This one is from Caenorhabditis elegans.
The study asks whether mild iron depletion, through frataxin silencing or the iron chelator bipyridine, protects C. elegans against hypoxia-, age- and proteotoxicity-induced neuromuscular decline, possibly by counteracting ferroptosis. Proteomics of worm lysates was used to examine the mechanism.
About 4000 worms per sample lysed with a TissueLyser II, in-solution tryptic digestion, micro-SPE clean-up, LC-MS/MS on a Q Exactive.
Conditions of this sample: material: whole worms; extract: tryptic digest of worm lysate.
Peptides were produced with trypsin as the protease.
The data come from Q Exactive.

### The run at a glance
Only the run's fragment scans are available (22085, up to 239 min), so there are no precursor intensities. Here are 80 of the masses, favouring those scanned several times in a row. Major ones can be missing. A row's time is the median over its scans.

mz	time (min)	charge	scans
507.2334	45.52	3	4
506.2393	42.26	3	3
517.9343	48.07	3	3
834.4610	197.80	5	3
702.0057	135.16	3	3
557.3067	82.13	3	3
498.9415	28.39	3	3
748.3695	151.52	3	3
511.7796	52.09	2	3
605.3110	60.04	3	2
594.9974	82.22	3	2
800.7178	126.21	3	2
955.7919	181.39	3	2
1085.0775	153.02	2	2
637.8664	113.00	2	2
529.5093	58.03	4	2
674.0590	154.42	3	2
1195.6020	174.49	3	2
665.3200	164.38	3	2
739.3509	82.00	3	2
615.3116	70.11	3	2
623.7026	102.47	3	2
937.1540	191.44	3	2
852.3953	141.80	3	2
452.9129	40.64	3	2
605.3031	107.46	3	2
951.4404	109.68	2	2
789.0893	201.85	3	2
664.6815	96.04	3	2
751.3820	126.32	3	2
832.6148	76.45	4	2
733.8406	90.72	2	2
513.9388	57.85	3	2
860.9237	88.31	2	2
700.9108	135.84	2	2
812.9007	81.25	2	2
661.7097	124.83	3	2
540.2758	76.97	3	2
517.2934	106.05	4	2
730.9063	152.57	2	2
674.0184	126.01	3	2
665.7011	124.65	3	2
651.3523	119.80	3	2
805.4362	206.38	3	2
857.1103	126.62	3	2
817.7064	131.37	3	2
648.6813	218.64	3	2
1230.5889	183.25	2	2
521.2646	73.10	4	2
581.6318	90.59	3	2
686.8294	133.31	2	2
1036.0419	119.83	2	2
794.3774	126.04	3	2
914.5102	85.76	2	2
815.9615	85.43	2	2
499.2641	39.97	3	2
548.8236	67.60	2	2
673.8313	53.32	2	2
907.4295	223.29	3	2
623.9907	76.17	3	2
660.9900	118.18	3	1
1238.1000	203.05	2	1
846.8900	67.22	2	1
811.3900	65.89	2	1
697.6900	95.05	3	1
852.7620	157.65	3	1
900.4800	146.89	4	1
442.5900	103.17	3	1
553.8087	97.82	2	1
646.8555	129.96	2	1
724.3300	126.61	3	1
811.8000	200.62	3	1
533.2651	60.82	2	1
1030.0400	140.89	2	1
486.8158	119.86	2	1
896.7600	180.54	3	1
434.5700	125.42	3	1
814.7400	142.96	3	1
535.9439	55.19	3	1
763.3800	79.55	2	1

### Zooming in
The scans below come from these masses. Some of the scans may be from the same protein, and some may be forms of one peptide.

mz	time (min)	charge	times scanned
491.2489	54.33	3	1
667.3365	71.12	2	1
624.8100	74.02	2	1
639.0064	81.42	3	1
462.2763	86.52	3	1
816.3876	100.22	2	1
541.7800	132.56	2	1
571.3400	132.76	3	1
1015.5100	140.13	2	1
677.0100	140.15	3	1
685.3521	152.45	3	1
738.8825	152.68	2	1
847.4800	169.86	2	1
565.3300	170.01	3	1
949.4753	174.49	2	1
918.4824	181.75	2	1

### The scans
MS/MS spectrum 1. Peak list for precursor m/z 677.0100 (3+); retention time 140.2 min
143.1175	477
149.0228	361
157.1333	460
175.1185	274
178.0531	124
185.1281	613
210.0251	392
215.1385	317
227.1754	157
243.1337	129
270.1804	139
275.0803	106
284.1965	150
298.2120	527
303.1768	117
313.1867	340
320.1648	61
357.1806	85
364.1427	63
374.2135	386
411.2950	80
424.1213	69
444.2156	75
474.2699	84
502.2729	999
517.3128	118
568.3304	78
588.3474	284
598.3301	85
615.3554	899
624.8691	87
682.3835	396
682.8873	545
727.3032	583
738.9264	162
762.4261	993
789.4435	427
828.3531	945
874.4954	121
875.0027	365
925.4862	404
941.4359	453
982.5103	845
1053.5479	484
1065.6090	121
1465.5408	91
Possible sequences: {"ALQLDYNSAAGYFLQAQR": 0.99}
Source protein: 26S proteasome non-ATPase regulatory subunit 3 (rpn-3, Q04908)
Annotation:
m/z 157.1333: a2
m/z 175.1185: y1
m/z 185.1281: b2
m/z 303.1768: y2
m/z 313.1867: b3
m/z 374.2135: y3
m/z 502.2729: y4
m/z 598.3301: y5-NH3
m/z 615.3554: y5
m/z 762.4261: y6
m/z 925.4862: y7
m/z 982.5103: y8
m/z 1053.5479: y9

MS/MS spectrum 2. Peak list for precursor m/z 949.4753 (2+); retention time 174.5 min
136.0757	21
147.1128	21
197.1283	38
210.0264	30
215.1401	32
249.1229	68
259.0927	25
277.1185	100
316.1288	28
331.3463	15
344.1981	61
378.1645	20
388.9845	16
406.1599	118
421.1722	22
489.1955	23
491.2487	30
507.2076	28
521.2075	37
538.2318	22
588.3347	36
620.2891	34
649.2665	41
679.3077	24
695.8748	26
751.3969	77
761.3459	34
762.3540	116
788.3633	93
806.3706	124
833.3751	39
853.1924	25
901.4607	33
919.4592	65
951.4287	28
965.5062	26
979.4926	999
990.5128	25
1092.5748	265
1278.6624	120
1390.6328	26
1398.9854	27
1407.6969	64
Possible sequences: {"LTFEEWLPMYEQLAK": 0.99}
Source protein: Myosin, essential light chain (mlc-3, P53014)
Annotation:
m/z 136.0757: imm. Y
m/z 147.1128: y1
m/z 197.1283: b2-H2O
m/z 215.1401: b2
m/z 249.1229: TF internal
m/z 259.0927: EE internal
m/z 277.1185: FE internal
m/z 316.1288: EW internal
m/z 344.1981: b3-H2O
m/z 378.1645: TFE internal
m/z 406.1599: FEE internal
m/z 421.1722: YEQ internal
m/z 491.2487: b4
m/z 507.2076: TFEE internal
m/z 521.2075: PMYE internal
m/z 588.3347: y5
m/z 620.2891: b5
m/z 649.2665: PMYEQ internal
m/z 751.3969: y6
m/z 762.3540: PMYEQL internal
m/z 788.3633: b6-H2O
m/z 806.3706: b6
m/z 919.4592: b7
m/z 979.4926: y8
m/z 1092.5748: y9
m/z 1278.6624: y10
m/z 1407.6969: y11

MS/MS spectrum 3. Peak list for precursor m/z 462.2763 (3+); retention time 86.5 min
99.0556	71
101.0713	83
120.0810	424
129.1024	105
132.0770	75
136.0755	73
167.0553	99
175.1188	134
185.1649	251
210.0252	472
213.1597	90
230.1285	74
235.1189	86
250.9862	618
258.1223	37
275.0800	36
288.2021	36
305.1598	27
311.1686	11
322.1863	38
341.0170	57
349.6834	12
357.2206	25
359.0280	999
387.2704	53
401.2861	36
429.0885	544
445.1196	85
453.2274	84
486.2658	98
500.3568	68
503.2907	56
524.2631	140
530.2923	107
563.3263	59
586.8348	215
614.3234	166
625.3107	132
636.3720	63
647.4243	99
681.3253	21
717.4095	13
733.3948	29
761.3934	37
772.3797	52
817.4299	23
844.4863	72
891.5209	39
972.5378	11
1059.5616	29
Possible sequences: {"IVLSQAEKDLLR": 0.99}
Source protein: Uncharacterized protein F13E6.1 (F13E6.1, P55326)
Annotation:
m/z 101.0713: imm. Q
m/z 175.1188: y1
m/z 185.1649: a2
m/z 213.1597: b2
m/z 288.2021: y2
m/z 401.2861: y3
m/z 530.2923: y9^2+
m/z 586.8348: y10^2+
m/z 636.3720: y11^2+
m/z 844.4863: y7
m/z 972.5378: y8
Likely co-fragmented peptide: RISEQFTAMFR (3+, m/z 462.57): y2 322.1863, y3 453.2274, b4 486.2658, y4 524.2631, b5 614.3234, y5 625.3107, b6 761.3934, y6 772.3797

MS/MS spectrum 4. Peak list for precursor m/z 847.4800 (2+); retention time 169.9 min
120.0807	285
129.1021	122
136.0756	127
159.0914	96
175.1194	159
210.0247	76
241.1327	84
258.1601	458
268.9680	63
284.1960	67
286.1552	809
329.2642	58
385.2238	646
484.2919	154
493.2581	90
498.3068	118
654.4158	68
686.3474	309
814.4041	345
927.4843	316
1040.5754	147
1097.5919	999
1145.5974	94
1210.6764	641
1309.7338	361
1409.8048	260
Possible sequences: {"WVVVIGLLQGEIPDR": 0.90}
Source protein: 26S proteasome non-ATPase regulatory subunit 3 (rpn-3, Q04908)
Annotation:
m/z 159.0914: imm. W
m/z 175.1194: y1
m/z 258.1601: a2
m/z 284.1960: IGL internal
m/z 286.1552: b2
m/z 385.2238: b3
m/z 484.2919: b4
m/z 686.3474: y6
m/z 814.4041: y7
m/z 927.4843: y8
m/z 1040.5754: y9
m/z 1097.5919: y10
m/z 1210.6764: y11
m/z 1309.7338: y12

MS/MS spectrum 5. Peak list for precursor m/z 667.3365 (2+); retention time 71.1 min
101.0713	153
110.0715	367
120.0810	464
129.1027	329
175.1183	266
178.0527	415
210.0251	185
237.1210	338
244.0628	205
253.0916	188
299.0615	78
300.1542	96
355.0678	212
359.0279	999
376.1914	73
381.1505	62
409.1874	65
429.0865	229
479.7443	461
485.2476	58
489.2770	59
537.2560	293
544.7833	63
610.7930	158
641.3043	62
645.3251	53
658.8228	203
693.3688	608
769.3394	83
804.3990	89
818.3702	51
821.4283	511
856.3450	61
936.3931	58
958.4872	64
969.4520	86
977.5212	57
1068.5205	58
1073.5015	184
Possible sequences: {"LFDHQGFLNSR": 0.99}
Source protein: 26S proteasome non-ATPase regulatory subunit 3 (rpn-3, Q04908)
Annotation:
m/z 101.0713: imm. Q
m/z 110.0715: imm. H
m/z 120.0810: imm. F
m/z 175.1183: y1
m/z 253.0916: DH internal
m/z 376.1914: b3
m/z 381.1505: DHQ internal
m/z 479.7443: b8^2+
m/z 489.2770: y4
m/z 537.2560: y9^2+
m/z 610.7930: y10^2+
m/z 641.3043: b5
m/z 658.8228: parent-NH3^2+
m/z 693.3688: y6
m/z 804.3990: y7-NH3
m/z 821.4283: y7
m/z 958.4872: b8
m/z 1073.5015: y9

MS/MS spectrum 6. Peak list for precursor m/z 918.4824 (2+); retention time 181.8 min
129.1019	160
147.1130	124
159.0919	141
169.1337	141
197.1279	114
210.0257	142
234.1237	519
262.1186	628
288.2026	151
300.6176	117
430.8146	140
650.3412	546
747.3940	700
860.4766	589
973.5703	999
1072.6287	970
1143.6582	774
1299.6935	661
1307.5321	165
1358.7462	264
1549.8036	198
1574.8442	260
Possible sequences: {"NFSESQAVLIC(+57.02)WLLR": 0.99}
Source protein: 26S proteasome non-ATPase regulatory subunit 3 (rpn-3, Q04908)
Annotation:
m/z 159.0919: imm. W
m/z 234.1237: a2
m/z 262.1186: b2
m/z 288.2026: y2
m/z 747.3940: y5
m/z 860.4766: y6
m/z 973.5703: y7
m/z 1072.6287: y8
m/z 1143.6582: y9
m/z 1358.7462: y11
m/z 1574.8442: y13

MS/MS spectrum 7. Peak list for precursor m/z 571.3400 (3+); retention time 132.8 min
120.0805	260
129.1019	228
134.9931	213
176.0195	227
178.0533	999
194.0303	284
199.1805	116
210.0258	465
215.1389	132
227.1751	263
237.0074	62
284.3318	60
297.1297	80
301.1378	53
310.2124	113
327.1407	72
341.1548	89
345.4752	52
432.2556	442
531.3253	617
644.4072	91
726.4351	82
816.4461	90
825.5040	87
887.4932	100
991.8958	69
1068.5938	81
Possible sequences: {"IKIEELVAGDIVSIGR": 0.90}
Source protein: Probable manganese-transporting ATPase catp-8 (catp-8, P90747)
Annotation:
m/z 432.2556: y4
m/z 531.3253: y5
m/z 644.4072: y6
m/z 726.4351: b6
m/z 816.4461: y8
m/z 825.5040: b7
m/z 887.4932: y9
m/z 1068.5938: b10

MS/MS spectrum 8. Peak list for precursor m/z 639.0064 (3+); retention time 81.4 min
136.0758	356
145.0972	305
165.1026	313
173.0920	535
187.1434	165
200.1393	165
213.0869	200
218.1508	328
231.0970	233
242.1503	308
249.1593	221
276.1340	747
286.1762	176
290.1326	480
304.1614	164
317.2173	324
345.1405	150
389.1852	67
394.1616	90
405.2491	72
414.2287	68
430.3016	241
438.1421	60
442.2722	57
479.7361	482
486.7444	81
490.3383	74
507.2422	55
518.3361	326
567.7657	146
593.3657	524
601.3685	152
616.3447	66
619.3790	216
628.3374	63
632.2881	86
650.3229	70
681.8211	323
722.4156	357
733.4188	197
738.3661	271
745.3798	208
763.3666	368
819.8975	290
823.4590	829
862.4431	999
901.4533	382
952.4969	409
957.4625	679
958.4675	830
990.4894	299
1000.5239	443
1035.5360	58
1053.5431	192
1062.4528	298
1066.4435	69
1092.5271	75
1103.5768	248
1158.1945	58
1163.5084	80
Possible sequences: {"KLYITNETETEYIVAK": 0.99}
Source protein: 26S proteasome non-ATPase regulatory subunit 3 (rpn-3, Q04908)
Annotation:
m/z 136.0758: imm. Y
m/z 200.1393: y2-H2O
m/z 218.1508: y2
m/z 317.2173: y3
m/z 345.1405: TNE internal
m/z 394.1616: TEY internal
m/z 405.2491: b3
m/z 430.3016: y4
m/z 490.3383: a4
m/z 507.2422: TEYI internal
m/z 518.3361: b4
m/z 593.3657: y5
m/z 601.3685: b5-H2O
m/z 619.3790: b5
m/z 722.4156: y6
m/z 733.4188: b6
m/z 823.4590: y7
m/z 952.4969: y8
m/z 1035.5360: y9-H2O
m/z 1053.5431: y9
Likely co-fragmented peptide: TALQVNELEMK (2+, m/z 638.33): b2 173.0920, b3 286.1762, y6 763.3666, y8 990.4894, y9 1103.5768

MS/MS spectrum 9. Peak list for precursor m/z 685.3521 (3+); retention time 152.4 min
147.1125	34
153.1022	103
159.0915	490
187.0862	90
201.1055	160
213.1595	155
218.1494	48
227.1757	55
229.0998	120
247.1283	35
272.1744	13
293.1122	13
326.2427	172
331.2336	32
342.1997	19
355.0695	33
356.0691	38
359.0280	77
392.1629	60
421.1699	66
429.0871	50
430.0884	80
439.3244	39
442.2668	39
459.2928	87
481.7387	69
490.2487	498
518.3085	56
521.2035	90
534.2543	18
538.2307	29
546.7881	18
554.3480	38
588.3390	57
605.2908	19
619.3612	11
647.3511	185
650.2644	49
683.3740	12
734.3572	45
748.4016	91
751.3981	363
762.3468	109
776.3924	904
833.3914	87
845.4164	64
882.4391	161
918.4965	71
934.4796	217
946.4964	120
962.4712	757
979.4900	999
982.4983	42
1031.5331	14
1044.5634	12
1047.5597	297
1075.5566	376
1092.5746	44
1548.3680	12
Against scan 2, this peptide measures about 156.10 Da heavier. Recurring here: scan 2's y1, y5, y6, y8 and y9. Moved by the same mass: that scan's b4 to 647.3511 (b5 here), b5 to 776.3924 (b6 here), b6 to 962.4712 (b7 here), b7 to 1075.5566 (b8 here).
Possible sequences: {"RLTFEEWLPMYEQLAK": 0.99}
Source protein: Myosin, essential light chain (mlc-3, P53014)
Annotation:
m/z 147.1125: y1
m/z 159.0915: imm. W
m/z 201.1055: PM-CO internal
m/z 218.1494: y2
m/z 229.0998: PM internal
m/z 293.1122: YE internal
m/z 331.2336: y3
m/z 392.1629: PMY internal
m/z 421.1699: YEQ internal
m/z 442.2668: y4-NH3
m/z 459.2928: y4
m/z 481.7387: b7^2+
m/z 490.2487: y8^2+
m/z 518.3085: b4
m/z 521.2035: PMYE internal
m/z 534.2543: YEQL internal
m/z 546.7881: y9^2+
m/z 588.3390: y5
m/z 647.3511: b5
m/z 748.4016: a6
m/z 751.3981: y6
m/z 762.3468: PMYEQL internal
m/z 776.3924: b6
m/z 882.4391: y7
m/z 934.4796: a7
m/z 962.4712: b7
m/z 979.4900: y8
m/z 1047.5597: a8
m/z 1075.5566: b8
m/z 1092.5746: y9

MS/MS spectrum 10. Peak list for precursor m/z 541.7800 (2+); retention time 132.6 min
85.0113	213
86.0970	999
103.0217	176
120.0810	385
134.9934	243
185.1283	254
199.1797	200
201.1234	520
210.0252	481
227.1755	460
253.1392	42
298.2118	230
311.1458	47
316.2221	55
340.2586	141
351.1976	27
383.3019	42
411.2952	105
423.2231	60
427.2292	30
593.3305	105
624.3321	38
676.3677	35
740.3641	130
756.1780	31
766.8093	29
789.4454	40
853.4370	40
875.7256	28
Possible sequences: {"LSAM(+15.99)AEFGLK": 0.55}
Source protein: Proton-coupled zinc antiporter SLC30A9, mitochondrial (slc-30a9, Q3V5J4), if the peptide is right
Annotation:
m/z 86.0970: imm. L/I
m/z 120.0810: imm. F
m/z 201.1234: b2
m/z 593.3305: y5

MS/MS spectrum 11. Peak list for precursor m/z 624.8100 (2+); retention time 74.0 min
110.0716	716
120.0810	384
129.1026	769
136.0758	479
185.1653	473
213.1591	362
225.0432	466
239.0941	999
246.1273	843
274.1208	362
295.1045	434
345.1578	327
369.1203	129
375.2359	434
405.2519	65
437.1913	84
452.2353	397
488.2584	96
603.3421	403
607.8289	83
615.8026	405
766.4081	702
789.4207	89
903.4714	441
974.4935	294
Possible sequences: {"C(+57.02)LAHYLDLSR isolated at M+1": 0.99}
Source protein: 26S proteasome non-ATPase regulatory subunit 3 (rpn-3, Q04908)
Annotation:
m/z 110.0716: imm. H
m/z 136.0758: imm. Y
m/z 246.1273: a2
m/z 274.1208: b2
m/z 345.1578: b3
m/z 375.2359: y3
m/z 437.1913: b7^2+
m/z 452.2353: y7^2+
m/z 603.3421: y5
m/z 615.8026: parent-NH3^2+
m/z 766.4081: y6
m/z 903.4714: y7
m/z 974.4935: y8

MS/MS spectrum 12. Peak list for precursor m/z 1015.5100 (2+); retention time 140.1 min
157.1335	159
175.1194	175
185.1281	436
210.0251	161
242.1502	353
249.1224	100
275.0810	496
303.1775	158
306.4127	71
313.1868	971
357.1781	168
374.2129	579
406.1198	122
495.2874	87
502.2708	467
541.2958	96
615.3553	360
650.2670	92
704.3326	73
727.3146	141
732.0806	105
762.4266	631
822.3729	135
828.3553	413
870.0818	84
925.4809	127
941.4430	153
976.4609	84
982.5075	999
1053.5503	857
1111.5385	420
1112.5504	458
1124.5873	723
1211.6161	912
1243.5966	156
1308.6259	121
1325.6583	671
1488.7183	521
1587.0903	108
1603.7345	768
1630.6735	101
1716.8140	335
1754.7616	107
Possible sequences: {"ALQLDYNSAAGYFLQAQR isolated at M+1": 0.99}
Source protein: 26S proteasome non-ATPase regulatory subunit 3 (rpn-3, Q04908)
Annotation:
m/z 157.1335: a2
m/z 175.1194: y1
m/z 185.1281: b2
m/z 242.1502: LQ internal
m/z 303.1775: y2
m/z 313.1868: b3
m/z 357.1781: QLD internal
m/z 374.2129: y3
m/z 502.2708: y4
m/z 541.2958: b5
m/z 615.3553: y5
m/z 762.4266: y6
m/z 925.4809: y7
m/z 976.4609: b9
m/z 982.5075: y8
m/z 1053.5503: y9
m/z 1124.5873: y10
m/z 1211.6161: y11
m/z 1308.6259: y12-NH3
m/z 1325.6583: y12
m/z 1488.7183: y13
m/z 1603.7345: y14
m/z 1716.8140: y15

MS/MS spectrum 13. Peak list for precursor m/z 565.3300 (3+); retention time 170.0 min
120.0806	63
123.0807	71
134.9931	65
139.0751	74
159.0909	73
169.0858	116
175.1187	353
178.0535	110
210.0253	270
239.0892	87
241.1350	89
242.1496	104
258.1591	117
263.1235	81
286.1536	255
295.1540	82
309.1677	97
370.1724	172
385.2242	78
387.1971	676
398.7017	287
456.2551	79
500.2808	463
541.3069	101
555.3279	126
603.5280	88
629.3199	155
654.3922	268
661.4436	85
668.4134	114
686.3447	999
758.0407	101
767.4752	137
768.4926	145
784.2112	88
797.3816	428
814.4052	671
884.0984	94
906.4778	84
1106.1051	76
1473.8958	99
Same neutral mass as scan 4, in a different charge state and at about the same time. The peaks in common include that scan's b2, b3, y1, y6 and y7.
Possible sequences: {"WVVVIGLLQGEIPDR": 0.90}
Source protein: 26S proteasome non-ATPase regulatory subunit 3 (rpn-3, Q04908)
Annotation:
m/z 159.0909: imm. W
m/z 175.1187: y1
m/z 242.1496: LQ internal
m/z 258.1591: a2
m/z 286.1536: b2
m/z 370.1724: y3-NH3
m/z 385.2242: b3
m/z 387.1971: y3
m/z 398.7017: y7-H2O^2+
m/z 500.2808: y4
m/z 629.3199: y5
m/z 654.3922: b6
m/z 686.3447: y6
m/z 767.4752: b7
m/z 797.3816: y7-NH3
m/z 814.4052: y7

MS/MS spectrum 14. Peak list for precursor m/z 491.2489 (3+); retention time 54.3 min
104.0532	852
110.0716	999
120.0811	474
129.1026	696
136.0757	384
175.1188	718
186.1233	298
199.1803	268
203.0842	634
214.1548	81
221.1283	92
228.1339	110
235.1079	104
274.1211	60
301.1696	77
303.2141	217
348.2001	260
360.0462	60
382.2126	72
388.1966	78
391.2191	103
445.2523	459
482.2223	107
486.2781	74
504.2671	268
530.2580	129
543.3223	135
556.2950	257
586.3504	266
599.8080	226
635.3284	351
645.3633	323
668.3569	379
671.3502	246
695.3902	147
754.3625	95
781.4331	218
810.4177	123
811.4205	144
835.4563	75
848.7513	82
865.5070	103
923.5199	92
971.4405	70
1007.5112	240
Possible sequences: {"MAASTSIDHLAGAAR": 0.99}
Source protein: Uncharacterized protein F13E6.1 (F13E6.1, P55326)
Annotation:
m/z 104.0532: imm. M
m/z 110.0716: imm. H
m/z 175.1188: y1
m/z 203.0842: b2
m/z 274.1211: b3
m/z 348.2001: y7^2+
m/z 445.2523: y5
m/z 556.2950: y11^2+
m/z 599.8080: y12^2+
m/z 635.3284: y13^2+
m/z 695.3902: y7
m/z 810.4177: y8

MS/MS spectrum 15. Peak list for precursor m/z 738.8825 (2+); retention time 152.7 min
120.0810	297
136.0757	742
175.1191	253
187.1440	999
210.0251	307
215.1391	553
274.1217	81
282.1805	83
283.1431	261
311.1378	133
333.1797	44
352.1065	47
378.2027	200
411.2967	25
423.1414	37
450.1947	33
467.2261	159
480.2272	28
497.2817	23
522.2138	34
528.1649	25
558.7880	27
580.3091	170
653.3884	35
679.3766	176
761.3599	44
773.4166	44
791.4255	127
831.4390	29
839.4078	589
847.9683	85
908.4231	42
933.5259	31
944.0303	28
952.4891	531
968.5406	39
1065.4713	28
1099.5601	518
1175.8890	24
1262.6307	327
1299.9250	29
Possible sequences: {"TLYFLC(+57.02)VIYER": 0.99}
Source protein: 26S proteasome non-ATPase regulatory subunit 3 (rpn-3, Q04908)
Annotation:
m/z 120.0810: imm. F
m/z 136.0757: imm. Y
m/z 175.1191: y1
m/z 187.1440: a2
m/z 215.1391: b2
m/z 274.1217: LC(+57.02) internal
m/z 283.1431: YF-CO internal
m/z 311.1378: YF internal
m/z 378.2027: b3
m/z 450.1947: y3-NH3
m/z 467.2261: y3
m/z 580.3091: y4
m/z 679.3766: y5
m/z 839.4078: y6
m/z 952.4891: y7
m/z 1099.5601: y8
m/z 1262.6307: y9

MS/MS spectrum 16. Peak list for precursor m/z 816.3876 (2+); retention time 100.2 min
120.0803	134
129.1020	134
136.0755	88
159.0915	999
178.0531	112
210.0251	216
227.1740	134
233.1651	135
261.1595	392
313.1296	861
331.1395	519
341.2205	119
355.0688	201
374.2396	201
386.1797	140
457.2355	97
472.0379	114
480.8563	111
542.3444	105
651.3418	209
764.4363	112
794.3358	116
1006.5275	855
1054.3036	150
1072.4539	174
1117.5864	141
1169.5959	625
Possible sequences: unassigned
Several fragments fit a peptide of similar m/z: GSWMYGGQIGGYVQK (2+, m/z 815.89): b3 331.1395, y3 374.2396, y6 651.3418, y10 1006.5275, y11 1169.5959

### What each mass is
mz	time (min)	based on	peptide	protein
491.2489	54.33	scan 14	MAASTSIDHLAGAAR	F13E6.1
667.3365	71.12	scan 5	LFDHQGFLNSR	rpn-3
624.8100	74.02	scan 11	C(+57.02)LAHYLDLSR isolated at M+1	rpn-3
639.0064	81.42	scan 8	KLYITNETETEYIVAK	rpn-3
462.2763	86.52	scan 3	IVLSQAEKDLLR	F13E6.1
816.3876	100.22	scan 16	no label	-
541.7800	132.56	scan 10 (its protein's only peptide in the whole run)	LSAM(+15.99)AEFGLK (uncertain)	slc-30a9, if the peptide is right (rests on one peptide)
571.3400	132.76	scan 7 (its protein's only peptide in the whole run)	IKIEELVAGDIVSIGR	catp-8 (rests on one peptide)
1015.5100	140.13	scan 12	ALQLDYNSAAGYFLQAQR isolated at M+1	rpn-3
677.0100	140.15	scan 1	ALQLDYNSAAGYFLQAQR	rpn-3
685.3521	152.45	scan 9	RLTFEEWLPMYEQLAK	mlc-3
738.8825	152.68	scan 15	TLYFLC(+57.02)VIYER	rpn-3
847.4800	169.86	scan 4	WVVVIGLLQGEIPDR	rpn-3
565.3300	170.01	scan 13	WVVVIGLLQGEIPDR	rpn-3
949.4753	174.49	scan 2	LTFEEWLPMYEQLAK	mlc-3
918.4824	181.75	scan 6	NFSESQAVLIC(+57.02)WLLR	rpn-3

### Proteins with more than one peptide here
- Scans 1, 4, 5, 6, 8, 11, 12, 13 and 15: 7 peptides of 26S proteasome non-ATPase regulatory subunit 3 (rpn-3, Q04908). These scans cover residues 178-188, 192-202, 210-224, 265-282, 299-313, 324-333 and 393-408 of its 504 residues.
- Scans 2 and 9: 2 peptides of Myosin, essential light chain (mlc-3, P53014). These scans cover residues 60-75 of its 153 residues.
- Scans 3 and 14: 2 peptides of Uncharacterized protein F13E6.1 (F13E6.1, P55326). These scans cover residues 54-65 and 164-178 of its 195 residues.